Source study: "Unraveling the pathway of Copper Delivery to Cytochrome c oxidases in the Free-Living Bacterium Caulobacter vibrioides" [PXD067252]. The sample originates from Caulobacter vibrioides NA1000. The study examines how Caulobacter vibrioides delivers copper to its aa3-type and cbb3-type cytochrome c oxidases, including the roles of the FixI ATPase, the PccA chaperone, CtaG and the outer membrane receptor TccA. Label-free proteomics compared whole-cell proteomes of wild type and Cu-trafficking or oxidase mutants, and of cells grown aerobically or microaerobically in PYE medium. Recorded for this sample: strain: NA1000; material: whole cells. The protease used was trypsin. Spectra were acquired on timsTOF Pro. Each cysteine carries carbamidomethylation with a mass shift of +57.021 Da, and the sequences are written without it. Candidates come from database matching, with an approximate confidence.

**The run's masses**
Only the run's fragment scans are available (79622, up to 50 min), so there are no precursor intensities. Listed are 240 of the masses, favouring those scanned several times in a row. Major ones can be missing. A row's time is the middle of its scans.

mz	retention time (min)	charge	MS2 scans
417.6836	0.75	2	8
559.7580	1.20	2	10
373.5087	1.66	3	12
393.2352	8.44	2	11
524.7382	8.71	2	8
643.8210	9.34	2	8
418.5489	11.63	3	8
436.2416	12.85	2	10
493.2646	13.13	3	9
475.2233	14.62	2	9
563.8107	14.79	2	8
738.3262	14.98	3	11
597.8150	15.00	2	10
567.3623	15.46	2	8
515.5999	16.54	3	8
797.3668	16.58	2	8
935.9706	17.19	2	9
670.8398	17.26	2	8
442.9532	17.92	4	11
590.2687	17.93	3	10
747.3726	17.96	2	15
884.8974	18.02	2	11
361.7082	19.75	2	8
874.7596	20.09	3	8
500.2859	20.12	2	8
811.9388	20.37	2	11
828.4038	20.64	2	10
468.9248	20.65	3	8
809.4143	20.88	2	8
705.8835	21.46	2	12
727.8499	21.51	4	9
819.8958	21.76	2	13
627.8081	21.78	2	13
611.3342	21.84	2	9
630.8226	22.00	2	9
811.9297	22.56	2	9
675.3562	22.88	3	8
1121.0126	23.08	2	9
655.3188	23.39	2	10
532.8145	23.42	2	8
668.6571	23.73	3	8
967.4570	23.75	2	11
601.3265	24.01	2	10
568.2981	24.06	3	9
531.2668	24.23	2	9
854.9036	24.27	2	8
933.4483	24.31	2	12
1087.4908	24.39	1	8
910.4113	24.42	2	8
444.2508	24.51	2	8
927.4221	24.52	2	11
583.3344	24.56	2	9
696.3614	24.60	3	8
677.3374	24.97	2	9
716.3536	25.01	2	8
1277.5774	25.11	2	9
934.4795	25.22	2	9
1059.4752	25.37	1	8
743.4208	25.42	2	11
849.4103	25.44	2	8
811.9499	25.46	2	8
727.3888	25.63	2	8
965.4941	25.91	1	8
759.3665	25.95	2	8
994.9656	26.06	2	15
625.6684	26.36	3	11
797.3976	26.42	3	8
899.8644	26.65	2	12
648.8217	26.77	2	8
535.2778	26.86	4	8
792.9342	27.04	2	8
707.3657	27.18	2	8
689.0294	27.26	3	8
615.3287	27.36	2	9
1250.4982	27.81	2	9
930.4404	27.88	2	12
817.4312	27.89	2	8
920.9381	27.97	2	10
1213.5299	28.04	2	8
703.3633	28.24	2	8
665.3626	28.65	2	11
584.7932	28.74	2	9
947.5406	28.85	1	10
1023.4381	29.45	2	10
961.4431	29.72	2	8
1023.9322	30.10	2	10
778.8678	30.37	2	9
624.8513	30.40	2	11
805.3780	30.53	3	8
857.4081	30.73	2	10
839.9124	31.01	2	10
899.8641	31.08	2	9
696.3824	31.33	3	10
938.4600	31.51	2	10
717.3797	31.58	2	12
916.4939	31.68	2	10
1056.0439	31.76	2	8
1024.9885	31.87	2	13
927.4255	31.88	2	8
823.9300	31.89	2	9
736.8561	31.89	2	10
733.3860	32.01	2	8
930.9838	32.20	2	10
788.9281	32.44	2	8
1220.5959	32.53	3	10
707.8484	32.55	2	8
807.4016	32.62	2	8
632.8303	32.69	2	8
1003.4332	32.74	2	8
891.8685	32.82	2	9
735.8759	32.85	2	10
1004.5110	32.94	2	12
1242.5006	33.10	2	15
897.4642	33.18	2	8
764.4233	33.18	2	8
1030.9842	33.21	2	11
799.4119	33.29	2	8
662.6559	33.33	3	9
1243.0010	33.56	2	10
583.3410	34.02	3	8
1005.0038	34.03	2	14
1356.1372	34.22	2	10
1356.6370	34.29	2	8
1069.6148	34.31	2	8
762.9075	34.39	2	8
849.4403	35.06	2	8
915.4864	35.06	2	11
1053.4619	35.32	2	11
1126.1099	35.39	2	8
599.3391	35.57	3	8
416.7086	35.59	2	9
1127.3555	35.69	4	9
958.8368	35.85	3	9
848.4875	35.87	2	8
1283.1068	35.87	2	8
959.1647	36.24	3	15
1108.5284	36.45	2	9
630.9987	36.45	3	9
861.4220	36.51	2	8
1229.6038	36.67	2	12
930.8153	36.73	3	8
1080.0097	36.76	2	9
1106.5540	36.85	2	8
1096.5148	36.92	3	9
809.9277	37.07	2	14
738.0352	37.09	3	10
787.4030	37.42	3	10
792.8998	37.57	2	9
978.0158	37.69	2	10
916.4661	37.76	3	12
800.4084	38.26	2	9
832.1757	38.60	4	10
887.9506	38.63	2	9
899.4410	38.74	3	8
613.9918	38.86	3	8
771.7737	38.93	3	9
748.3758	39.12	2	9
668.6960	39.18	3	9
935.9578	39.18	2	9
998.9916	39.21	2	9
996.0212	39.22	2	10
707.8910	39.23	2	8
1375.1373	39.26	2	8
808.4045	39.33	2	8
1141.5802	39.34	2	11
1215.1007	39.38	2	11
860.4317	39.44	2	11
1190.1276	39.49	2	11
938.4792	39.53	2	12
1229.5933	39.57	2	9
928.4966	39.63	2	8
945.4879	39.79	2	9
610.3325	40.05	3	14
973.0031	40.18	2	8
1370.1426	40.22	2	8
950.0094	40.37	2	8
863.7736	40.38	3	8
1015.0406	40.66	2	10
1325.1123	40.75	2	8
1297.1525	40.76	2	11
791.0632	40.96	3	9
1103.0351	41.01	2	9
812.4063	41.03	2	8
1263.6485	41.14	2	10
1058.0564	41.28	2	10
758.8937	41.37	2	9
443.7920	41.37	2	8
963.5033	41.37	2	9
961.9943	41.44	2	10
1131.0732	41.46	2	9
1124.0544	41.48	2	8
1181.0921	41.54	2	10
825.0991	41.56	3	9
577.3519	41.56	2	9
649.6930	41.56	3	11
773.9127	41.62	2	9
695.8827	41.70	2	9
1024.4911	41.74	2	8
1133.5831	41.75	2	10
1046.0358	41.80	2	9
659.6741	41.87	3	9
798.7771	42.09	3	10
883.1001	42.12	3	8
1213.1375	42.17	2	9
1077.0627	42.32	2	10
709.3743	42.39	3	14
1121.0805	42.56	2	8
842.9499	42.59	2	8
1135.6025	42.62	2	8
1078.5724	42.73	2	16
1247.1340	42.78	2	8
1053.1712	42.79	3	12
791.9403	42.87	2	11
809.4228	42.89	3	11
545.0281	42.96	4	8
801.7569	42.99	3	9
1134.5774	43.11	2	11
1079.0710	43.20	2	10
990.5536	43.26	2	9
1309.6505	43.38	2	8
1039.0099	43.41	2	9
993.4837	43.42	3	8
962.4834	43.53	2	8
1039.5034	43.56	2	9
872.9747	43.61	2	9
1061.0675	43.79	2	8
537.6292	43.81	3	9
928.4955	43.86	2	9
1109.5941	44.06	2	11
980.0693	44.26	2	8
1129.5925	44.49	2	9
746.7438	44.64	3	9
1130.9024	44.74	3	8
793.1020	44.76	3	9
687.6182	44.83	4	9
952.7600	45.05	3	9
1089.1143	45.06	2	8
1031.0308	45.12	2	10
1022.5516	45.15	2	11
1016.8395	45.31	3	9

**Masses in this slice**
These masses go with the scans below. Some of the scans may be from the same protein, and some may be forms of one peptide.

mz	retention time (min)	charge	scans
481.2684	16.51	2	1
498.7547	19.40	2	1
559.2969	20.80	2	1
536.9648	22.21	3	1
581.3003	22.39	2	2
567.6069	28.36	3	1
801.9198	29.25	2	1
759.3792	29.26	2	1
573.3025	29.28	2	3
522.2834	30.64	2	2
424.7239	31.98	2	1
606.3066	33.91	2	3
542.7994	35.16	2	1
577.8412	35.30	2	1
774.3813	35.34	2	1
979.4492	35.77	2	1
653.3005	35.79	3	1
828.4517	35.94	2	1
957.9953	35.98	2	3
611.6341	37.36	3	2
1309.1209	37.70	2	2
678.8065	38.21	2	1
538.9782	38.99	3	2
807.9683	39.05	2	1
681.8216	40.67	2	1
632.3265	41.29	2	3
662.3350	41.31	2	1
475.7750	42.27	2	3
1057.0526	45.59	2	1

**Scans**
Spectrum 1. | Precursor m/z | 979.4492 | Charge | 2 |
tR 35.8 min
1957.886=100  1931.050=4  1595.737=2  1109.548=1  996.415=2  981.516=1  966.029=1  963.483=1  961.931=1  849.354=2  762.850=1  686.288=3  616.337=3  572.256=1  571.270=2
Top candidate: GAFSAHDYFMTNPSLSGR, 90%
From: Polyphosphate kinase (ppk1, A0A0H3C7E3)
Assignments:
1957.886=100 [precursor]  1931.050=4 [?]  1595.737=2 [y14]  1109.548=1 [y10]  996.415=2 [b9]  981.516=1 [?]  966.029=1 [?]  963.483=1 [?]  961.931=1 [?]  849.354=2 [b8]  762.850=1 [y13^2]  686.288=3 [b7]  616.337=3 [y6]  572.256=1 [?]  571.270=2 [b6]

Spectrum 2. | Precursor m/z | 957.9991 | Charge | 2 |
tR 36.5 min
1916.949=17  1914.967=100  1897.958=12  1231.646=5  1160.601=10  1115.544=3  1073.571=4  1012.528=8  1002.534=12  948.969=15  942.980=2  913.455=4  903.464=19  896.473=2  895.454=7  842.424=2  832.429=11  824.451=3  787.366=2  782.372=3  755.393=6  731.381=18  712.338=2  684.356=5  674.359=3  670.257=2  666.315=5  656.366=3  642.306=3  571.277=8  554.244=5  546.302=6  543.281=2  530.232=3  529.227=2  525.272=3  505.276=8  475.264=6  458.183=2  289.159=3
Top candidate: LIDNDLASAVATGQASVNR, 99%
From: Translocation and assembly module TamB C-terminal domain-containing protein (CCNA_01676, A0A0H3C8I6)
Assignments:
1916.949=17 [?]  1914.967=100 [?]  1897.958=12 [?]  1231.646=5 [y13]  1160.601=10 [y12]  1115.544=3 [?]  1073.571=4 [y11]  1012.528=8 [b10]  1002.534=12 [y10]  948.969=15 [?]  942.980=2 [?]  913.455=4 [b9]  903.464=19 [y9]  896.473=2 [?]  895.454=7 [b9-H2O]  842.424=2 [b8]  832.429=11 [y8]  824.451=3 [?]  787.366=2 [?]  782.372=3 [?]  755.393=6 [b7]  731.381=18 [y7]  712.338=2 [?]  684.356=5 [b6]  674.359=3 [y6]  670.257=2 [?]  666.315=5 [?]  656.366=3 [a6]  642.306=3 [?]  571.277=8 [b5]  554.244=5 [b5-NH3]  546.302=6 [y5]  543.281=2 [a5]  530.232=3 [?]  529.227=2 [?]  525.272=3 [?]  505.276=8 [?]  475.264=6 [y4]  458.183=2 [?]  289.159=3 [y2]

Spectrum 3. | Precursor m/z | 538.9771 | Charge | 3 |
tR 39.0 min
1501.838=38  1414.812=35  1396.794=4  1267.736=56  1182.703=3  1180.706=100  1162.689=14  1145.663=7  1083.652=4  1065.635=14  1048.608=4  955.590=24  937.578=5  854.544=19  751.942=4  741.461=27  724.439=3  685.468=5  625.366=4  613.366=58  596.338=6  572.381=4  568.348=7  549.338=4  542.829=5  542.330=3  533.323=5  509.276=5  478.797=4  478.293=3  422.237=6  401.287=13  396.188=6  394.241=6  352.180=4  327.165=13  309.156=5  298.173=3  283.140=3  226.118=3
Top candidate: LSFSPQTLKPDLLR, 99%
From: Polyphosphate kinase (ppk1, A0A0H3C7E3)
Assignments:
1501.838=38 [y13]  1414.812=35 [y12]  1396.794=4 [y12-H2O]  1267.736=56 [y11]  1182.703=3 [?]  1180.706=100 [y10]  1162.689=14 [y10-H2O]  1145.663=7 [?]  1083.652=4 [y9]  1065.635=14 [y9-H2O]  1048.608=4 [?]  955.590=24 [y8]  937.578=5 [y8-H2O]  854.544=19 [y7]  751.942=4 [?]  741.461=27 [y6]  724.439=3 [y6-NH3]  685.468=5 [?]  625.366=4 [y11-H2O^2]  613.366=58 [y5]  596.338=6 [y5-NH3]  572.381=4 [?]  568.348=7 [PQTLK internal]  549.338=4 [?]  542.829=5 [?]  542.330=3 [y9^2]  533.323=5 [y9-H2O^2]  509.276=5 [?]  478.797=4 [?]  478.293=3 [?]  422.237=6 [?]  401.287=13 [y3]  396.188=6 [?]  394.241=6 [?]  352.180=4 [?]  327.165=13 [PQT internal]  309.156=5 [PQT-H2O internal]  298.173=3 [?]  283.140=3 [?]  226.118=3 [PQ internal]

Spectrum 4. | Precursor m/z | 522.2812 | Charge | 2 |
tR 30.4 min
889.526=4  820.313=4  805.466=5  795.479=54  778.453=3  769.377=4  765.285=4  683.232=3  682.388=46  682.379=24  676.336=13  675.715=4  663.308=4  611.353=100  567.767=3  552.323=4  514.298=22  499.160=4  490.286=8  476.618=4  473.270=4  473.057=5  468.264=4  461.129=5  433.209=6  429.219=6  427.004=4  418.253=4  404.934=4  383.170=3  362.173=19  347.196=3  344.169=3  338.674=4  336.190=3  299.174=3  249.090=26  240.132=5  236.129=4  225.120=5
Top candidate: TM(ox)LAPPELR, 99%
From: glutathione transferase (CCNA_02936, A0A0H3CAC6)
Assignments:
889.526=4 [?]  820.313=4 [?]  805.466=5 [?]  795.479=54 [y7]  778.453=3 [y7-NH3]  769.377=4 [?]  765.285=4 [?]  683.232=3 [?]  682.388=46 [y6]  682.379=24 [?]  676.336=13 [?]  675.715=4 [?]  663.308=4 [?]  611.353=100 [y5]  567.767=3 [?]  552.323=4 [?]  514.298=22 [y4]  499.160=4 [?]  490.286=8 [?]  476.618=4 [?]  473.270=4 [?]  473.057=5 [?]  468.264=4 [?]  461.129=5 [?]  433.209=6 [b4]  429.219=6 [M(ox)LAP internal]  427.004=4 [?]  418.253=4 [?]  404.934=4 [?]  383.170=3 [?]  362.173=19 [b3]  347.196=3 [?]  344.169=3 [b3-H2O]  338.674=4 [?]  336.190=3 [?]  299.174=3 [?]  249.090=26 [b2]  240.132=5 [?]  236.129=4 [?]  225.120=5 [?]

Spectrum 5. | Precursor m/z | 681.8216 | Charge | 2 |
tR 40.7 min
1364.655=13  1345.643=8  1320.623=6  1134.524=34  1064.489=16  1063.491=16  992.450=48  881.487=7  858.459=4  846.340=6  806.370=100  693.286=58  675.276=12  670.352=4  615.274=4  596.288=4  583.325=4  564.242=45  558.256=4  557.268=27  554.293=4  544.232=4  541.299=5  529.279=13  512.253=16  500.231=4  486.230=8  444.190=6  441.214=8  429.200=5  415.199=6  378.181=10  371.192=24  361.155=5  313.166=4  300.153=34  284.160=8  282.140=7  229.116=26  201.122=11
Top candidate: DLAAWIEGECAK, 99%
From: Succinyl-diaminopimelate desuccinylase (dapE, B8GYE7)
Assignments:
1364.655=13 [?]  1345.643=8 [?]  1320.623=6 [?]  1134.524=34 [y10]  1064.489=16 [y9+i]  1063.491=16 [y9]  992.450=48 [y8]  881.487=7 [?]  858.459=4 [?]  846.340=6 [?]  806.370=100 [y7]  693.286=58 [y6]  675.276=12 [y6-H2O]  670.352=4 [b6]  615.274=4 [?]  596.288=4 [?]  583.325=4 [?]  564.242=45 [y5]  558.256=4 [?]  557.268=27 [b5]  554.293=4 [?]  544.232=4 [?]  541.299=5 [?]  529.279=13 [a5]  512.253=16 [?]  500.231=4 [?]  486.230=8 [WIEG internal]  444.190=6 [?]  441.214=8 [?]  429.200=5 [IEGE internal]  415.199=6 [?]  378.181=10 [y3]  371.192=24 [b4]  361.155=5 [y3-NH3]  313.166=4 [?]  300.153=34 [b3]  284.160=8 [?]  282.140=7 [b3-H2O]  229.116=26 [b2]  201.122=11 [a2]

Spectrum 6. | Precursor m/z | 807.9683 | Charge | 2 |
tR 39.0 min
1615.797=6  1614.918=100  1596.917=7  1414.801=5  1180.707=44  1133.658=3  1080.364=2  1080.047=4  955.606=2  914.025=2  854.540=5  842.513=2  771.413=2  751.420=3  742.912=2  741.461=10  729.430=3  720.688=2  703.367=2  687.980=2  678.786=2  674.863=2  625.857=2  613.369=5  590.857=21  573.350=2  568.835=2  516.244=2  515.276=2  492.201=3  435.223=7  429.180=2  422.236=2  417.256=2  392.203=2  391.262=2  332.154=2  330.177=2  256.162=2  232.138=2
The same neutral mass as scan 3, at another charge and at about the same time. The peaks in common include scan 3's y5, y6, y7, y8, y10 and y12.
Top candidate: LSFSPQTLKPDLLR, 99%
From: Polyphosphate kinase (ppk1, A0A0H3C7E3)
Assignments:
1615.797=6 [?]  1614.918=100 [precursor]  1596.917=7 [?]  1414.801=5 [y12]  1180.707=44 [y10]  1133.658=3 [?]  1080.364=2 [?]  1080.047=4 [?]  955.606=2 [y8]  914.025=2 [?]  854.540=5 [y7]  842.513=2 [?]  771.413=2 [?]  751.420=3 [y13^2]  742.912=2 [y13-NH3^2]  741.461=10 [y6]  729.430=3 [?]  720.688=2 [?]  703.367=2 [?]  687.980=2 [?]  678.786=2 [?]  674.863=2 [?]  625.857=2 [y11-NH3^2]  613.369=5 [y5]  590.857=21 [y10^2]  573.350=2 [?]  568.835=2 [?]  516.244=2 [?]  515.276=2 [?]  492.201=3 [?]  435.223=7 [b4]  429.180=2 [?]  422.236=2 [?]  417.256=2 [?]  392.203=2 [?]  391.262=2 [?]  332.154=2 [?]  330.177=2 [b3-H2O]  256.162=2 [?]  232.138=2 [?]

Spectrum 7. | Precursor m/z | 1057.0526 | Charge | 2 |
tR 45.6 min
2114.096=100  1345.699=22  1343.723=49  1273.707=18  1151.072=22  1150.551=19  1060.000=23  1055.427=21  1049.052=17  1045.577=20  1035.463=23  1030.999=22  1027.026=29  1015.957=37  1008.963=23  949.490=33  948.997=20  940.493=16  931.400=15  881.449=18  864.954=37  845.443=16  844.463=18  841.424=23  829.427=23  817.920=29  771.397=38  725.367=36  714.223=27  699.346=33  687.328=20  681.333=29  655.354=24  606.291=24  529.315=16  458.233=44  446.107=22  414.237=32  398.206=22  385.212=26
Top candidate: EAALGWAAAVETVDGDAVIVR, 90%
From: Cation pump-linked membrane protein fixH (fixH, A0A0H3C9G3)
Assignments:
2114.096=100 [?]  1345.699=22 [?]  1343.723=49 [y13]  1273.707=18 [?]  1151.072=22 [?]  1150.551=19 [?]  1060.000=23 [?]  1055.427=21 [?]  1049.052=17 [?]  1045.577=20 [?]  1035.463=23 [?]  1030.999=22 [?]  1027.026=29 [?]  1015.957=37 [?]  1008.963=23 [?]  949.490=33 [?]  948.997=20 [?]  940.493=16 [b10]  931.400=15 [?]  881.449=18 [?]  864.954=37 [y17^2]  845.443=16 [?]  844.463=18 [y8]  841.424=23 [b9]  829.427=23 [?]  817.920=29 [?]  771.397=38 [?]  725.367=36 [?]  714.223=27 [?]  699.346=33 [b7]  687.328=20 [?]  681.333=29 [b7-H2O]  655.354=24 [?]  606.291=24 [?]  529.315=16 [?]  458.233=44 [?]  446.107=22 [?]  414.237=32 [?]  398.206=22 [?]  385.212=26 [b4]

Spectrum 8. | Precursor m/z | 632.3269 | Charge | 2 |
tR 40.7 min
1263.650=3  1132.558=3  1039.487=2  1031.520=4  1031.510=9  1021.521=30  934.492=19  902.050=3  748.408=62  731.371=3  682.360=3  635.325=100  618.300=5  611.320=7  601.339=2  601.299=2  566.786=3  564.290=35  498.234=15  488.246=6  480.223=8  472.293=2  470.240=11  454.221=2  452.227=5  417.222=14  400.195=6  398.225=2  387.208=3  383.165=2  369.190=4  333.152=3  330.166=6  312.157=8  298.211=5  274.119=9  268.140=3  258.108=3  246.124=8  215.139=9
Top candidate: ELSWLAFNQR, 99%
From: Polyphosphate kinase (ppk1, A0A0H3C7E3)
Assignments:
1263.650=3 [precursor]  1132.558=3 [?]  1039.487=2 [?]  1031.520=4 [?]  1031.510=9 [?]  1021.521=30 [y8]  934.492=19 [y7]  902.050=3 [?]  748.408=62 [y6]  731.371=3 [?]  682.360=3 [b6-H2O]  635.325=100 [y5]  618.300=5 [y5-NH3]  611.320=7 [b5-H2O]  601.339=2 [?]  601.299=2 [?]  566.786=3 [?]  564.290=35 [y4]  498.234=15 [b4-H2O]  488.246=6 [?]  480.223=8 [?]  472.293=2 [?]  470.240=11 [?]  454.221=2 [?]  452.227=5 [?]  417.222=14 [y3]  400.195=6 [y3-NH3]  398.225=2 [?]  387.208=3 [?]  383.165=2 [?]  369.190=4 [?]  333.152=3 [?]  330.166=6 [b3]  312.157=8 [b3-H2O]  298.211=5 [?]  274.119=9 [SW internal]  268.140=3 [?]  258.108=3 [?]  246.124=8 [SW-CO internal]  215.139=9 [a2]

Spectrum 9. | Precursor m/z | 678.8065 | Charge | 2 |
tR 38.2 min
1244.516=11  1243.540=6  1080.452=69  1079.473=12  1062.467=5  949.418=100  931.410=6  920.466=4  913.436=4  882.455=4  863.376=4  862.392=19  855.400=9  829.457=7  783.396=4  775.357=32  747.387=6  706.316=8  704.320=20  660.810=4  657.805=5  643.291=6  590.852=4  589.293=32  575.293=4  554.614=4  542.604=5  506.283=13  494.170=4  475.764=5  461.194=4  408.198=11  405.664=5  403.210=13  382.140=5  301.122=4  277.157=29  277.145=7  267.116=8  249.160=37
Top candidate: LYMSSADWMPR, 99%
From: Polyphosphate kinase (ppk1, A0A0H3C7E3)
Assignments:
1244.516=11 [?]  1243.540=6 [y10]  1080.452=69 [y9]  1079.473=12 [?]  1062.467=5 [y9-H2O]  949.418=100 [y8]  931.410=6 [y8-H2O]  920.466=4 [?]  913.436=4 [?]  882.455=4 [?]  863.376=4 [?]  862.392=19 [y7]  855.400=9 [?]  829.457=7 [?]  783.396=4 [?]  775.357=32 [y6]  747.387=6 [?]  706.316=8 [?]  704.320=20 [y5]  660.810=4 [?]  657.805=5 [?]  643.291=6 [?]  590.852=4 [?]  589.293=32 [y4]  575.293=4 [?]  554.614=4 [?]  542.604=5 [?]  506.283=13 [?]  494.170=4 [?]  475.764=5 [?]  461.194=4 [?]  408.198=11 [b3]  405.664=5 [?]  403.210=13 [y3]  382.140=5 [?]  301.122=4 [?]  277.157=29 [b2]  277.145=7 [?]  267.116=8 [?]  249.160=37 [a2]

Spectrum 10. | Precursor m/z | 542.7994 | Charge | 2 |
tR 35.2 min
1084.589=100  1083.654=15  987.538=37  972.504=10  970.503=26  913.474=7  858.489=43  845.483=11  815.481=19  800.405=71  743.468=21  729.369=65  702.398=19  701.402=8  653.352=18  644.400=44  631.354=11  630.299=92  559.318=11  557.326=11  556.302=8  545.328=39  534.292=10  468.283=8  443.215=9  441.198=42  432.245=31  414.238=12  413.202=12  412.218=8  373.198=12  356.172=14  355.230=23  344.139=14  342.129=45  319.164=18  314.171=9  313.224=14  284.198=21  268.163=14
Top candidate: PEDVVLLDGK, 99%
From: Polyphosphate kinase (ppk1, A0A0H3C7E3)
Assignments:
1084.589=100 [precursor]  1083.654=15 [?]  987.538=37 [y9]  972.504=10 [?]  970.503=26 [y9-NH3]  913.474=7 [?]  858.489=43 [y8]  845.483=11 [?]  815.481=19 [?]  800.405=71 [?]  743.468=21 [y7]  729.369=65 [?]  702.398=19 [?]  701.402=8 [?]  653.352=18 [b6]  644.400=44 [y6]  631.354=11 [?]  630.299=92 [?]  559.318=11 [?]  557.326=11 [?]  556.302=8 [?]  545.328=39 [y5]  534.292=10 [precursor-NH3^2]  468.283=8 [?]  443.215=9 [EDVV internal]  441.198=42 [b4]  432.245=31 [y4]  414.238=12 [y4-H2O]  413.202=12 [a4]  412.218=8 [?]  373.198=12 [?]  356.172=14 [?]  355.230=23 [?]  344.139=14 [?]  342.129=45 [b3]  319.164=18 [y3]  314.171=9 [DVV internal]  313.224=14 [?]  284.198=21 [?]  268.163=14 [?]

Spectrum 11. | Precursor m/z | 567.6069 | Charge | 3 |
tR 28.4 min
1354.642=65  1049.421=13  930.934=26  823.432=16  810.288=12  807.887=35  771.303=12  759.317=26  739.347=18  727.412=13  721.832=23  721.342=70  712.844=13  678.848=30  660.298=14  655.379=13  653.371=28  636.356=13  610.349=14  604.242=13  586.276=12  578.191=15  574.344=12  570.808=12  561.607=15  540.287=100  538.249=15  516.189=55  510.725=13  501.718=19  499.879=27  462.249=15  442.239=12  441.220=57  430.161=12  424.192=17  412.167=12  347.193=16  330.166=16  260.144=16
Top candidate: MKSPDTDSWLVEHR, 90%
From: Replication restart protein PriA (priA, A0A0H3C3D4)
Assignments:
1354.642=65 [y11]  1049.421=13 [?]  930.934=26 [?]  823.432=16 [?]  810.288=12 [?]  807.887=35 [?]  771.303=12 [?]  759.317=26 [?]  739.347=18 [?]  727.412=13 [?]  721.832=23 [?]  721.342=70 [y12^2]  712.844=13 [?]  678.848=30 [?]  660.298=14 [b6]  655.379=13 [?]  653.371=28 [y5]  636.356=13 [y5-NH3]  610.349=14 [?]  604.242=13 [?]  586.276=12 [?]  578.191=15 [?]  574.344=12 [?]  570.808=12 [?]  561.607=15 [precursor-H2O^3]  540.287=100 [y4]  538.249=15 [?]  516.189=55 [PDTDS internal]  510.725=13 [?]  501.718=19 [?]  499.879=27 [?]  462.249=15 [?]  442.239=12 [?]  441.220=57 [y3]  430.161=12 [?]  424.192=17 [y3-NH3]  412.167=12 [?]  347.193=16 [?]  330.166=16 [?]  260.144=16 [b2]

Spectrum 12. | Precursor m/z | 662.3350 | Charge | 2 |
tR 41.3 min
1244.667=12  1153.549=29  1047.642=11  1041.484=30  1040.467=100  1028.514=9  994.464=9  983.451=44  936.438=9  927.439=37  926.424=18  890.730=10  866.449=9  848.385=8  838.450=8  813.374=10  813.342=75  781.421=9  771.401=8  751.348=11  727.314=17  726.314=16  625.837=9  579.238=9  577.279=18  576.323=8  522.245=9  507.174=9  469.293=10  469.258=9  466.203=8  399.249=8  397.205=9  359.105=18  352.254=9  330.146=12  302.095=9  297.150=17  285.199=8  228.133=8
Top candidate: GLLGGLSFDGEMK, 99%
From: Translocation and assembly module TamB C-terminal domain-containing protein (CCNA_01676, A0A0H3C8I6)
Assignments:
1244.667=12 [?]  1153.549=29 [y11]  1047.642=11 [?]  1041.484=30 [?]  1040.467=100 [y10]  1028.514=9 [?]  994.464=9 [?]  983.451=44 [y9]  936.438=9 [?]  927.439=37 [?]  926.424=18 [y8]  890.730=10 [?]  866.449=9 [?]  848.385=8 [?]  838.450=8 [?]  813.374=10 [?]  813.342=75 [y7]  781.421=9 [?]  771.401=8 [?]  751.348=11 [?]  727.314=17 [?]  726.314=16 [y6]  625.837=9 [?]  579.238=9 [y5]  577.279=18 [y11^2]  576.323=8 [?]  522.245=9 [?]  507.174=9 [?]  469.293=10 [?]  469.258=9 [?]  466.203=8 [?]  399.249=8 [?]  397.205=9 [?]  359.105=18 [?]  352.254=9 [?]  330.146=12 [?]  302.095=9 [DGE internal]  297.150=17 [?]  285.199=8 [?]  228.133=8 [LGG internal]

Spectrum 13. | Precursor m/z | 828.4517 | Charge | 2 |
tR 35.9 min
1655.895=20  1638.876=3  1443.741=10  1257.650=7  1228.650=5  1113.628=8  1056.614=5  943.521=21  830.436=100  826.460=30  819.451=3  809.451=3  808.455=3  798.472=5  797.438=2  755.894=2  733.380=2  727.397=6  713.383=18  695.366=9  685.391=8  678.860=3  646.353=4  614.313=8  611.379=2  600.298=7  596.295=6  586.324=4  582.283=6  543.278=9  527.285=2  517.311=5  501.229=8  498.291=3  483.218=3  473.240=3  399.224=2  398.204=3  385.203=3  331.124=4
Top candidate: VISQDGLIPSEQLTR, 99%
From: Polyphosphate kinase (ppk1, A0A0H3C7E3)
Assignments:
1655.895=20 [precursor]  1638.876=3 [?]  1443.741=10 [y13]  1257.650=7 [?]  1228.650=5 [y11]  1113.628=8 [y10]  1056.614=5 [y9]  943.521=21 [y8]  830.436=100 [y7]  826.460=30 [b8]  819.451=3 [precursor-H2O^2]  809.451=3 [b8-NH3]  808.455=3 [b8-H2O]  798.472=5 [a8]  797.438=2 [?]  755.894=2 [?]  733.380=2 [y6]  727.397=6 [?]  713.383=18 [b7]  695.366=9 [b7-H2O]  685.391=8 [a7]  678.860=3 [y12^2]  646.353=4 [y5]  614.313=8 [?]  611.379=2 [?]  600.298=7 [b6]  596.295=6 [?]  586.324=4 [?]  582.283=6 [b6-H2O]  543.278=9 [b5]  527.285=2 [?]  517.311=5 [y4]  501.229=8 [?]  498.291=3 [?]  483.218=3 [?]  473.240=3 [?]  399.224=2 [DGLI internal]  398.204=3 [?]  385.203=3 [?]  331.124=4 [SQD internal]

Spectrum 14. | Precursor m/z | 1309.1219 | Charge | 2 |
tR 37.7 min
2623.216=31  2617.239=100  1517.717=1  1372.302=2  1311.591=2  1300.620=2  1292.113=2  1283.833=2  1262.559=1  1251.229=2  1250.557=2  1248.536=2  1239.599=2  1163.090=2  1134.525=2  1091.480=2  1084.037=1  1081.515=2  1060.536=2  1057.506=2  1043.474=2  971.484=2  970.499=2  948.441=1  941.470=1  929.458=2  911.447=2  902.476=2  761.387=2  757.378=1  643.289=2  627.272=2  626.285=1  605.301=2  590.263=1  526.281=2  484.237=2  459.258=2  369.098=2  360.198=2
Top candidate: SALADNAIDVSQAIGEDGEGGSISGAGR, 60%
From: Translocation and assembly module TamB C-terminal domain-containing protein (CCNA_01676, A0A0H3C8I6), if the peptide is right
Assignments:
2623.216=31 [?]  2617.239=100 [precursor]  1517.717=1 [?]  1372.302=2 [?]  1311.591=2 [?]  1300.620=2 [precursor-NH3^2]  1292.113=2 [?]  1283.833=2 [?]  1262.559=1 [?]  1251.229=2 [?]  1250.557=2 [?]  1248.536=2 [y14]  1239.599=2 [b13-NH3]  1163.090=2 [?]  1134.525=2 [?]  1091.480=2 [?]  1084.037=1 [?]  1081.515=2 [?]  1060.536=2 [?]  1057.506=2 [b11]  1043.474=2 [?]  971.484=2 [?]  970.499=2 [?]  948.441=1 [?]  941.470=1 [?]  929.458=2 [y11-H2O]  911.447=2 [?]  902.476=2 [?]  761.387=2 [y9]  757.378=1 [?]  643.289=2 [?]  627.272=2 [?]  626.285=1 [b7-NH3]  605.301=2 [?]  590.263=1 [?]  526.281=2 [?]  484.237=2 [?]  459.258=2 [?]  369.098=2 [?]  360.198=2 [y4]

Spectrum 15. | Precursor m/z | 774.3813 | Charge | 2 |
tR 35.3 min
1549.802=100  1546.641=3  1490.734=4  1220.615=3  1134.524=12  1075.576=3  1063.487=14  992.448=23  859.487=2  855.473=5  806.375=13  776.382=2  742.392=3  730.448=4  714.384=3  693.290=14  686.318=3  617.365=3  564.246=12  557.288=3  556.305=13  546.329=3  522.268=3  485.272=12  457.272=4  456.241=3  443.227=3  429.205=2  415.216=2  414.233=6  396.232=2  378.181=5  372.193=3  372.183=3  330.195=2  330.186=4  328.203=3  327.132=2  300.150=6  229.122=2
Against scan 5, this peptide measures about 185.12 Da heavier. The peaks in common include scan 5's y3, y5, y6, y7, y8, y9 and y10. Moved by the same mass: that scan's b2 to 414.233 (b4 here), b3 to 485.272 (b5 here), b4 to 556.305 (b6 here), b5 to 742.392 (b7 here), b6 to 855.473 (b8 here).
Top candidate: GKDLAAWIEGECAK, 99%
From: Succinyl-diaminopimelate desuccinylase (dapE, B8GYE7)
Assignments:
1549.802=100 [?]  1546.641=3 [?]  1490.734=4 [y13]  1220.615=3 [?]  1134.524=12 [y10]  1075.576=3 [?]  1063.487=14 [y9]  992.448=23 [y8]  859.487=2 [?]  855.473=5 [b8]  806.375=13 [y7]  776.382=2 [?]  742.392=3 [b7]  730.448=4 [?]  714.384=3 [?]  693.290=14 [y6]  686.318=3 [?]  617.365=3 [?]  564.246=12 [y5]  557.288=3 [?]  556.305=13 [b6]  546.329=3 [?]  522.268=3 [?]  485.272=12 [b5]  457.272=4 [?]  456.241=3 [?]  443.227=3 [?]  429.205=2 [?]  415.216=2 [?]  414.233=6 [b4]  396.232=2 [?]  378.181=5 [y3]  372.193=3 [?]  372.183=3 [?]  330.195=2 [?]  330.186=4 [?]  328.203=3 [?]  327.132=2 [?]  300.150=6 [?]  229.122=2 [?]

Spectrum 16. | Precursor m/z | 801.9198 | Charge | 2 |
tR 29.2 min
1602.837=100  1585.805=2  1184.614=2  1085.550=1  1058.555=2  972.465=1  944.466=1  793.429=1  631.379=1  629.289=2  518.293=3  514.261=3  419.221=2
Top candidate: unknown

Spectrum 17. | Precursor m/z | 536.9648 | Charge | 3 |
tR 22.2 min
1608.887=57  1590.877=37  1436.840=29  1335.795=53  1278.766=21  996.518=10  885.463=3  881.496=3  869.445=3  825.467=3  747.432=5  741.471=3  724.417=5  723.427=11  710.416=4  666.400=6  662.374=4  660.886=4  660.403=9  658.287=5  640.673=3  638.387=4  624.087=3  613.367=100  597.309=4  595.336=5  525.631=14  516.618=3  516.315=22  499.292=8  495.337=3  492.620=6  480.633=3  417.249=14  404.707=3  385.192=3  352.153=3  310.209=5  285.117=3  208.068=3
Top candidate: DGTGGNRPLKPVLER, 99%
From: Replication restart protein PriA (priA, A0A0H3C3D4)
Assignments:
1608.887=57 [precursor]  1590.877=37 [?]  1436.840=29 [y13]  1335.795=53 [y12]  1278.766=21 [y11]  996.518=10 [b10]  885.463=3 [?]  881.496=3 [?]  869.445=3 [?]  825.467=3 [?]  747.432=5 [y14^2]  741.471=3 [y6]  724.417=5 [?]  723.427=11 [?]  710.416=4 [y13-NH3^2]  666.400=6 [?]  662.374=4 [?]  660.886=4 [?]  660.403=9 [?]  658.287=5 [b7]  640.673=3 [?]  638.387=4 [?]  624.087=3 [?]  613.367=100 [y5]  597.309=4 [?]  595.336=5 [?]  525.631=14 [?]  516.618=3 [?]  516.315=22 [y4]  499.292=8 [y4-NH3]  495.337=3 [?]  492.620=6 [?]  480.633=3 [?]  417.249=14 [y3]  404.707=3 [?]  385.192=3 [GGNR internal]  352.153=3 [?]  310.209=5 [?]  285.117=3 [?]  208.068=3 [?]

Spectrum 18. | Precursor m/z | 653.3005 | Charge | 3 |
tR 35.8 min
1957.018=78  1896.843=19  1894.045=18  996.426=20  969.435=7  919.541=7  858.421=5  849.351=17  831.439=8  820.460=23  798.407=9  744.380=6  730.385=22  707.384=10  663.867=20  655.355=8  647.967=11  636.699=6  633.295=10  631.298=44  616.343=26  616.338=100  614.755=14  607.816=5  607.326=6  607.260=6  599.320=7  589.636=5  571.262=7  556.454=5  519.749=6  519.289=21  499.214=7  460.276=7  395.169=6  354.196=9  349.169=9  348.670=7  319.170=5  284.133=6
Same neutral mass as scan 1, at another charge and at about the same time. Shared peaks include scan 1's b6, b8, b9 and y6.
Top candidate: GAFSAHDYFMTNPSLSGR, 90%
From: Polyphosphate kinase (ppk1, A0A0H3C7E3)
Assignments:
1957.018=78 [?]  1896.843=19 [?]  1894.045=18 [?]  996.426=20 [b9]  969.435=7 [?]  919.541=7 [?]  858.421=5 [?]  849.351=17 [b8]  831.439=8 [y8]  820.460=23 [?]  798.407=9 [?]  744.380=6 [?]  730.385=22 [y7]  707.384=10 [?]  663.867=20 [?]  655.355=8 [?]  647.967=11 [?]  636.699=6 [?]  633.295=10 [?]  631.298=44 [?]  616.343=26 [y6]  616.338=100 [?]  614.755=14 [b11^2]  607.816=5 [?]  607.326=6 [?]  607.260=6 [?]  599.320=7 [y6-NH3]  589.636=5 [?]  571.262=7 [b6]  556.454=5 [?]  519.749=6 [?]  519.289=21 [y5]  499.214=7 [?]  460.276=7 [?]  395.169=6 [?]  354.196=9 [?]  349.169=9 [?]  348.670=7 [?]  319.170=5 [y3]  284.133=6 [?]

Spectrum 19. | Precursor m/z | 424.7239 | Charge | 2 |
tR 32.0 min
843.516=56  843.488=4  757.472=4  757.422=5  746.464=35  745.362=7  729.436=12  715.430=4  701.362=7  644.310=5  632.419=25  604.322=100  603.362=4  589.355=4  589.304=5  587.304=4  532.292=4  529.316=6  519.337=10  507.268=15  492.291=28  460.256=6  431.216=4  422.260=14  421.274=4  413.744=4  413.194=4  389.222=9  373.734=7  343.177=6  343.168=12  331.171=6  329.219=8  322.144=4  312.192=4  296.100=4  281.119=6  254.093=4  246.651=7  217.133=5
Top candidate: FPPFNAR, 95%
From: Polyphosphate kinase (ppk1, A0A0H3C7E3)
Assignments:
843.516=56 [?]  843.488=4 [?]  757.472=4 [?]  757.422=5 [?]  746.464=35 [?]  745.362=7 [?]  729.436=12 [?]  715.430=4 [?]  701.362=7 [y6]  644.310=5 [?]  632.419=25 [?]  604.322=100 [y5]  603.362=4 [?]  589.355=4 [?]  589.304=5 [?]  587.304=4 [y5-NH3]  532.292=4 [?]  529.316=6 [?]  519.337=10 [?]  507.268=15 [y4]  492.291=28 [?]  460.256=6 [?]  431.216=4 [?]  422.260=14 [?]  421.274=4 [?]  413.744=4 [?]  413.194=4 [?]  389.222=9 [?]  373.734=7 [?]  343.177=6 [?]  343.168=12 [y3-NH3]  331.171=6 [?]  329.219=8 [?]  322.144=4 [?]  312.192=4 [?]  296.100=4 [?]  281.119=6 [?]  254.093=4 [?]  246.651=7 [?]  217.133=5 [a2]

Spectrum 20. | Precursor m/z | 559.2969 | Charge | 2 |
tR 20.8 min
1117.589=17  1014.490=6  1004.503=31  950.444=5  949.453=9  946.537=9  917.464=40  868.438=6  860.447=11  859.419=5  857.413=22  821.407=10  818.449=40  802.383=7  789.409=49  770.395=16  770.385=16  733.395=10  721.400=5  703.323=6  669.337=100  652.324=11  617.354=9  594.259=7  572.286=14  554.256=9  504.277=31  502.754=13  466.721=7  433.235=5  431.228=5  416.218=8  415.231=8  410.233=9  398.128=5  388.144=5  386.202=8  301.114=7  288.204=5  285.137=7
Top candidate: LSGAGDLAQTGK, 99%
From: Translocation and assembly module TamB C-terminal domain-containing protein (CCNA_01676, A0A0H3C8I6)
Assignments:
1117.589=17 [precursor]  1014.490=6 [?]  1004.503=31 [y11]  950.444=5 [?]  949.453=9 [?]  946.537=9 [?]  917.464=40 [y10]  868.438=6 [?]  860.447=11 [y9]  859.419=5 [?]  857.413=22 [?]  821.407=10 [?]  818.449=40 [?]  802.383=7 [?]  789.409=49 [y8]  770.395=16 [?]  770.385=16 [?]  733.395=10 [?]  721.400=5 [?]  703.323=6 [?]  669.337=100 [?]  652.324=11 [?]  617.354=9 [y6]  594.259=7 [?]  572.286=14 [?]  554.256=9 [?]  504.277=31 [y5]  502.754=13 [y11^2]  466.721=7 [?]  433.235=5 [y4]  431.228=5 [?]  416.218=8 [y4-NH3]  415.231=8 [y4-H2O]  410.233=9 [?]  398.128=5 [?]  388.144=5 [?]  386.202=8 [b5]  301.114=7 [GAGD internal]  288.204=5 [?]  285.137=7 [?]

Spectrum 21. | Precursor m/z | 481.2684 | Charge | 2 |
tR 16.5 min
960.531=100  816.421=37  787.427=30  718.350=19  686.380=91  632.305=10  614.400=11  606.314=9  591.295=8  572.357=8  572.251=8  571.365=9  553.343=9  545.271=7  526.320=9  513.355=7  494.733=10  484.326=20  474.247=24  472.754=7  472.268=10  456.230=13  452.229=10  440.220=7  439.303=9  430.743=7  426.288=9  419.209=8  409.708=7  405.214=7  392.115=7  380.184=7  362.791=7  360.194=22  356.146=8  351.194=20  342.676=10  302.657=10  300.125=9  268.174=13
Top candidate: RLTISDEK, 99%
From: Translocation and assembly module TamB C-terminal domain-containing protein (CCNA_01676, A0A0H3C8I6)
Assignments:
960.531=100 [?]  816.421=37 [?]  787.427=30 [y7-H2O]  718.350=19 [?]  686.380=91 [b6]  632.305=10 [?]  614.400=11 [?]  606.314=9 [?]  591.295=8 [y5]  572.357=8 [?]  572.251=8 [?]  571.365=9 [b5]  553.343=9 [b5-H2O]  545.271=7 [?]  526.320=9 [?]  513.355=7 [?]  494.733=10 [?]  484.326=20 [b4]  474.247=24 [?]  472.754=7 [precursor-NH3^2]  472.268=10 [precursor-H2O^2]  456.230=13 [?]  452.229=10 [?]  440.220=7 [?]  439.303=9 [?]  430.743=7 [?]  426.288=9 [?]  419.209=8 [?]  409.708=7 [?]  405.214=7 [?]  392.115=7 [?]  380.184=7 [?]  362.791=7 [?]  360.194=22 [?]  356.146=8 [?]  351.194=20 [?]  342.676=10 [?]  302.657=10 [?]  300.125=9 [?]  268.174=13 [?]

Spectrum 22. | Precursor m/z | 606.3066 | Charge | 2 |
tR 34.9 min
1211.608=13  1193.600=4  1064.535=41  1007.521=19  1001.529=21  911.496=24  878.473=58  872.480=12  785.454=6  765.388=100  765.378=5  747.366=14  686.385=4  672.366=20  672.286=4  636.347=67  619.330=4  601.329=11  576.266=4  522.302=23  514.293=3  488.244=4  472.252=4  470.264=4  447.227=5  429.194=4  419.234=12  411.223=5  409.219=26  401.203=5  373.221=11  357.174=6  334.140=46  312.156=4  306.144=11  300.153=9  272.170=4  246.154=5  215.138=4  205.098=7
Top candidate: FGEIENLYAR, 99%
From: Succinyl-diaminopimelate desuccinylase (dapE, B8GYE7)
Assignments:
1211.608=13 [precursor]  1193.600=4 [?]  1064.535=41 [y9]  1007.521=19 [y8]  1001.529=21 [?]  911.496=24 [?]  878.473=58 [y7]  872.480=12 [?]  785.454=6 [?]  765.388=100 [y6]  765.378=5 [?]  747.366=14 [?]  686.385=4 [?]  672.366=20 [?]  672.286=4 [?]  636.347=67 [y5]  619.330=4 [?]  601.329=11 [?]  576.266=4 [b5]  522.302=23 [y4]  514.293=3 [?]  488.244=4 [?]  472.252=4 [?]  470.264=4 [IENL internal]  447.227=5 [b4]  429.194=4 [?]  419.234=12 [?]  411.223=5 [?]  409.219=26 [y3]  401.203=5 [?]  373.221=11 [?]  357.174=6 [IEN internal]  334.140=46 [b3]  312.156=4 [?]  306.144=11 [a3]  300.153=9 [GEI internal]  272.170=4 [?]  246.154=5 [y2]  215.138=4 [?]  205.098=7 [b2]

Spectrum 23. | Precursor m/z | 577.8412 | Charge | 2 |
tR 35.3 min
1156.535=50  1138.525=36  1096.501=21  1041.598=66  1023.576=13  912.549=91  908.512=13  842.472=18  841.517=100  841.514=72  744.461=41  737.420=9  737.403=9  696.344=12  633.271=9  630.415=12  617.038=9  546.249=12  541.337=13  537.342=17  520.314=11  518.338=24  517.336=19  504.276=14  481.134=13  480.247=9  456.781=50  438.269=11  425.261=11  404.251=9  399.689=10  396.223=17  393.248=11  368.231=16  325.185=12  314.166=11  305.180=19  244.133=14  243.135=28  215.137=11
Top candidate: IEAPNLIVTGK, 99%
From: Translocation and assembly module TamB C-terminal domain-containing protein (CCNA_01676, A0A0H3C8I6)
Assignments:
1156.535=50 [?]  1138.525=36 [?]  1096.501=21 [?]  1041.598=66 [y10]  1023.576=13 [y10-H2O]  912.549=91 [y9]  908.512=13 [?]  842.472=18 [?]  841.517=100 [?]  841.514=72 [y8]  744.461=41 [y7]  737.420=9 [?]  737.403=9 [?]  696.344=12 [?]  633.271=9 [?]  630.415=12 [y6]  617.038=9 [?]  546.249=12 [?]  541.337=13 [?]  537.342=17 [PNLIV internal]  520.314=11 [?]  518.338=24 [?]  517.336=19 [y5]  504.276=14 [?]  481.134=13 [?]  480.247=9 [?]  456.781=50 [y9^2]  438.269=11 [PNLI internal]  425.261=11 [?]  404.251=9 [y4]  399.689=10 [?]  396.223=17 [APNL internal]  393.248=11 [?]  368.231=16 [?]  325.185=12 [PNL internal]  314.166=11 [b3]  305.180=19 [y3]  244.133=14 [?]  243.135=28 [b2]  215.137=11 [a2]

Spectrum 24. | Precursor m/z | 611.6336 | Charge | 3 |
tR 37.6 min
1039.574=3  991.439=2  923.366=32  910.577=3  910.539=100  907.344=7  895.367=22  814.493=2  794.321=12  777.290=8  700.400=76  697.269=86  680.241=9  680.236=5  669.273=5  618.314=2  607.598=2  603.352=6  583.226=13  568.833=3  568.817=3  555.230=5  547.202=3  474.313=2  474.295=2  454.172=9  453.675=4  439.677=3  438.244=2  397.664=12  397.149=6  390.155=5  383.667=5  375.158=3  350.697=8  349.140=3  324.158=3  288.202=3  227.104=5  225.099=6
Top candidate: no reliable match

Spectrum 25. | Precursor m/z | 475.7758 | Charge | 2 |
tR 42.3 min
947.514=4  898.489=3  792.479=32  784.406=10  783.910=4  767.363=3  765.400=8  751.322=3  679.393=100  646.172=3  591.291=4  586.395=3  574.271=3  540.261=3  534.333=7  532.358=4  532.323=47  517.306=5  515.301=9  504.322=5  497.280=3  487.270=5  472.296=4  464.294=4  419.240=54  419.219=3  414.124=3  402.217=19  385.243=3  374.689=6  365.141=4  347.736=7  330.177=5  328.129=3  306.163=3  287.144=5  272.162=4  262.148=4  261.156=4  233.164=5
Top candidate: SALFLPFR, 90%
From: Replication restart protein PriA (priA, A0A0H3C3D4)
Assignments:
947.514=4 [?]  898.489=3 [?]  792.479=32 [y6]  784.406=10 [?]  783.910=4 [?]  767.363=3 [?]  765.400=8 [?]  751.322=3 [?]  679.393=100 [y5]  646.172=3 [?]  591.291=4 [?]  586.395=3 [?]  574.271=3 [?]  540.261=3 [?]  534.333=7 [?]  532.358=4 [?]  532.323=47 [?]  517.306=5 [?]  515.301=9 [y4-NH3]  504.322=5 [?]  497.280=3 [?]  487.270=5 [?]  472.296=4 [?]  464.294=4 [?]  419.240=54 [y3]  419.219=3 [?]  414.124=3 [?]  402.217=19 [y3-NH3]  385.243=3 [?]  374.689=6 [?]  365.141=4 [?]  347.736=7 [?]  330.177=5 [?]  328.129=3 [?]  306.163=3 [?]  287.144=5 [?]  272.162=4 [b3]  262.148=4 [?]  261.156=4 [?]  233.164=5 [?]

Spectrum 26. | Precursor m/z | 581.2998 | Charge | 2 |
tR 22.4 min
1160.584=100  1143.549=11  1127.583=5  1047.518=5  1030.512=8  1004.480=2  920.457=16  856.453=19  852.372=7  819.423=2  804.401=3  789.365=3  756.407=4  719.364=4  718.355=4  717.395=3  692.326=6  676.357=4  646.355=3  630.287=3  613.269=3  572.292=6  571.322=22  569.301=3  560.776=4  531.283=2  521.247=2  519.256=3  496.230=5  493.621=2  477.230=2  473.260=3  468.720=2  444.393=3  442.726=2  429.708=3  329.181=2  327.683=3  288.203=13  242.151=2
Top candidate: IQTTM(ox)PADLR, 90%
From: Polyphosphate kinase (ppk1, A0A0H3C7E3)
Assignments:
1160.584=100 [?]  1143.549=11 [?]  1127.583=5 [?]  1047.518=5 [?]  1030.512=8 [y9-H2O]  1004.480=2 [?]  920.457=16 [y8]  856.453=19 [y8-CH4SO]  852.372=7 [?]  819.423=2 [?]  804.401=3 [?]  789.365=3 [?]  756.407=4 [?]  719.364=4 [?]  718.355=4 [y6]  717.395=3 [?]  692.326=6 [?]  676.357=4 [?]  646.355=3 [?]  630.287=3 [?]  613.269=3 [?]  572.292=6 [precursor-H2O^2]  571.322=22 [y5]  569.301=3 [?]  560.776=4 [?]  531.283=2 [?]  521.247=2 [?]  519.256=3 [?]  496.230=5 [?]  493.621=2 [?]  477.230=2 [?]  473.260=3 [?]  468.720=2 [?]  444.393=3 [?]  442.726=2 [?]  429.708=3 [?]  329.181=2 [?]  327.683=3 [?]  288.203=13 [y2]  242.151=2 [b2]

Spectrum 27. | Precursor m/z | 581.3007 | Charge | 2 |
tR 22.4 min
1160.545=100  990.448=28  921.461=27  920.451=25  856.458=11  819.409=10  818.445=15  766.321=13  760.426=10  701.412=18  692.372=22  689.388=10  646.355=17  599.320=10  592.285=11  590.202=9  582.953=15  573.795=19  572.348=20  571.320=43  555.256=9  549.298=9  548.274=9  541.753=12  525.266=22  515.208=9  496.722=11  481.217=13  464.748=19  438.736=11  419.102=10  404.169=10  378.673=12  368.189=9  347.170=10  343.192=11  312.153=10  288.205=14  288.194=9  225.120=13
The same precursor as scan 26 and at about the same time. The peaks in common include that scan's y2, y5 and y8.
Top candidate: IQTTM(ox)PADLR, 90%
From: Polyphosphate kinase (ppk1, A0A0H3C7E3)
Assignments:
1160.545=100 [?]  990.448=28 [?]  921.461=27 [y8+i]  920.451=25 [y8]  856.458=11 [y8-CH4SO]  819.409=10 [y7]  818.445=15 [?]  766.321=13 [?]  760.426=10 [?]  701.412=18 [?]  692.372=22 [?]  689.388=10 [?]  646.355=17 [?]  599.320=10 [?]  592.285=11 [?]  590.202=9 [?]  582.953=15 [?]  573.795=19 [?]  572.348=20 [?]  571.320=43 [y5]  555.256=9 [?]  549.298=9 [precursor-CH4SO^2]  548.274=9 [?]  541.753=12 [?]  525.266=22 [?]  515.208=9 [?]  496.722=11 [?]  481.217=13 [?]  464.748=19 [?]  438.736=11 [?]  419.102=10 [?]  404.169=10 [?]  378.673=12 [?]  368.189=9 [?]  347.170=10 [?]  343.192=11 [b3]  312.153=10 [?]  288.205=14 [y2]  288.194=9 [?]  225.120=13 [b2-NH3]

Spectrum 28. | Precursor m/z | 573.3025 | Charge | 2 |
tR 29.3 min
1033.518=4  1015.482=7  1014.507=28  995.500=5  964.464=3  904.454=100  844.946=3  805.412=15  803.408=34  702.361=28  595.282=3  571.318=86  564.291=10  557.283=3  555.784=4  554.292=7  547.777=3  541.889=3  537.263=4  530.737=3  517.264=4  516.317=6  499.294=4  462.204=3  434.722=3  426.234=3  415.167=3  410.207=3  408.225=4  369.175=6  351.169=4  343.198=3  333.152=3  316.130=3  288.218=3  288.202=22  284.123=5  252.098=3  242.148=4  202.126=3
Relative to scan 26, the neutral mass is about 15.99 Da lighter. Recurring here: scan 26's b2, y2 and y5. Moved by the same mass: scan 26's y6 to 702.361, y8 to 904.454.
Top candidate: IQTTMPADLR, 99%
From: Polyphosphate kinase (ppk1, A0A0H3C7E3)
Assignments:
1033.518=4 [?]  1015.482=7 [y9-NH3]  1014.507=28 [y9-H2O]  995.500=5 [?]  964.464=3 [?]  904.454=100 [y8]  844.946=3 [?]  805.412=15 [?]  803.408=34 [y7]  702.361=28 [y6]  595.282=3 [?]  571.318=86 [y5]  564.291=10 [precursor-H2O^2]  557.283=3 [?]  555.784=4 [?]  554.292=7 [y5-NH3]  547.777=3 [?]  541.889=3 [?]  537.263=4 [?]  530.737=3 [?]  517.264=4 [?]  516.317=6 [?]  499.294=4 [?]  462.204=3 [QTTM internal]  434.722=3 [?]  426.234=3 [b4-H2O]  415.167=3 [MPAD internal]  410.207=3 [?]  408.225=4 [?]  369.175=6 [?]  351.169=4 [?]  343.198=3 [b3]  333.152=3 [?]  316.130=3 [?]  288.218=3 [?]  288.202=22 [y2]  284.123=5 [PAD internal]  252.098=3 [?]  242.148=4 [b2]  202.126=3 [?]

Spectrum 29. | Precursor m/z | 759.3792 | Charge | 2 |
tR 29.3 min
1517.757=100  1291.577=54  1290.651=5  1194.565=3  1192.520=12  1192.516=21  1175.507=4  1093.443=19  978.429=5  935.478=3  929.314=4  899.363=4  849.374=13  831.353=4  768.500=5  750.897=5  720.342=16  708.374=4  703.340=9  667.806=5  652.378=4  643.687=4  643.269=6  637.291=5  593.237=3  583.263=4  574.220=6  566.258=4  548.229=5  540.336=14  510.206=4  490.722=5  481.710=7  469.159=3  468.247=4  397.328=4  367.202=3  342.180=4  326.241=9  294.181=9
Top candidate: LIVVDEEHDSSFK, 99%
From: Replication restart protein PriA (priA, A0A0H3C3D4)
Assignments:
1517.757=100 [?]  1291.577=54 [y11]  1290.651=5 [?]  1194.565=3 [?]  1192.520=12 [?]  1192.516=21 [y10]  1175.507=4 [y10-NH3]  1093.443=19 [y9]  978.429=5 [y8]  935.478=3 [b8]  929.314=4 [?]  899.363=4 [?]  849.374=13 [y7]  831.353=4 [y7-H2O]  768.500=5 [?]  750.897=5 [?]  720.342=16 [y6]  708.374=4 [?]  703.340=9 [?]  667.806=5 [?]  652.378=4 [?]  643.687=4 [?]  643.269=6 [?]  637.291=5 [y11-H2O^2]  593.237=3 [?]  583.263=4 [y5]  574.220=6 [?]  566.258=4 [?]  548.229=5 [?]  540.336=14 [b5]  510.206=4 [?]  490.722=5 [?]  481.710=7 [?]  469.159=3 [?]  468.247=4 [y4]  397.328=4 [?]  367.202=3 [?]  342.180=4 [?]  326.241=9 [b3]  294.181=9 [y2]

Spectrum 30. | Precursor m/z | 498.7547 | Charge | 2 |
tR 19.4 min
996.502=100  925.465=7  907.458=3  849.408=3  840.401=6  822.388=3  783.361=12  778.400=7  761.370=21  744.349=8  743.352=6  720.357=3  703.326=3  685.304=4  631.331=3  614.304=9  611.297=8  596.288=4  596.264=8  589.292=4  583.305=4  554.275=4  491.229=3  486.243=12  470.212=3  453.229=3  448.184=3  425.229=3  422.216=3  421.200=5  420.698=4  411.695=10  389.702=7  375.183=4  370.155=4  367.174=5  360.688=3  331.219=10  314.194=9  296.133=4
Top candidate: no confident match

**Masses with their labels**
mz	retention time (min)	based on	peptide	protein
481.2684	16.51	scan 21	RLTISDEK	Translocation and assembly module TamB C-terminal domain-containing protein (A0A0H3C8I6)
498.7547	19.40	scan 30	unlabelled	-
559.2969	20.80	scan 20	LSGAGDLAQTGK	Translocation and assembly module TamB C-terminal domain-containing protein (A0A0H3C8I6)
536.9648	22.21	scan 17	DGTGGNRPLKPVLER	priA
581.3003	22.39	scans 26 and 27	IQTTM(ox)PADLR	ppk1
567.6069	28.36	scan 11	MKSPDTDSWLVEHR	priA
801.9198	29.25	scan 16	unlabelled	-
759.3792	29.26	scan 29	LIVVDEEHDSSFK	priA
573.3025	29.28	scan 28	IQTTMPADLR	ppk1
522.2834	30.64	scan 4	TM(ox)LAPPELR	glutathione transferase (A0A0H3CAC6)
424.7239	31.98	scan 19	FPPFNAR	ppk1
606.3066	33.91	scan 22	FGEIENLYAR	dapE
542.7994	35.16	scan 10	PEDVVLLDGK	ppk1
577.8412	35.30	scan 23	IEAPNLIVTGK	Translocation and assembly module TamB C-terminal domain-containing protein (A0A0H3C8I6)
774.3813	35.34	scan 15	GKDLAAWIEGECAK	dapE
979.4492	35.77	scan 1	GAFSAHDYFMTNPSLSGR	ppk1
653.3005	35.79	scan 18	GAFSAHDYFMTNPSLSGR	ppk1
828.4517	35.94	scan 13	VISQDGLIPSEQLTR	ppk1
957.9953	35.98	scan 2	LIDNDLASAVATGQASVNR	Translocation and assembly module TamB C-terminal domain-containing protein (A0A0H3C8I6)
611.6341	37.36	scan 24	unlabelled	-
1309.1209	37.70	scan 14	SALADNAIDVSQAIGEDGEGGSISGAGR (uncertain)	Translocation and assembly module TamB C-terminal domain-containing protein (A0A0H3C8I6), if the peptide is right
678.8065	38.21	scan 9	LYMSSADWMPR	ppk1
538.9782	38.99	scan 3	LSFSPQTLKPDLLR	ppk1
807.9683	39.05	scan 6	LSFSPQTLKPDLLR	ppk1
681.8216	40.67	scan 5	DLAAWIEGECAK	dapE
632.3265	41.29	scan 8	ELSWLAFNQR	ppk1
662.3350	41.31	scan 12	GLLGGLSFDGEMK	Translocation and assembly module TamB C-terminal domain-containing protein (A0A0H3C8I6)
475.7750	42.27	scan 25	SALFLPFR	priA
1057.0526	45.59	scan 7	EAALGWAAAVETVDGDAVIVR	fixH

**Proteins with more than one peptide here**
- Scans 1, 3, 6, 8, 9, 10, 13, 18, 19, 26, 27 and 28: 8 peptides of Polyphosphate kinase (ppk1, A0A0H3C7E3). These scans cover residues 37-46, 93-107, 291-300, 311-320, 339-345, 528-541, 636-646 and 701-718 of its 738 residues.
- Scans 2, 12, 20, 21 and 23: 5 peptides of Translocation and assembly module TamB C-terminal domain-containing protein (CCNA_01676, A0A0H3C8I6). These scans cover residues 76-83, 449-459, 463-475, 776-787 and 1069-1087 of its 1373 residues. Scan 14 may belong here too.
- Scans 5, 15 and 22: 3 peptides of Succinyl-diaminopimelate desuccinylase (dapE, B8GYE7). These scans cover residues 53-62 and 269-282 of its 386 residues.
- Scans 11, 17, 25 and 29: 4 peptides of Replication restart protein PriA (priA, A0A0H3C3D4). These scans cover residues 51-65, 295-302, 306-318 and 435-448 of its 719 residues.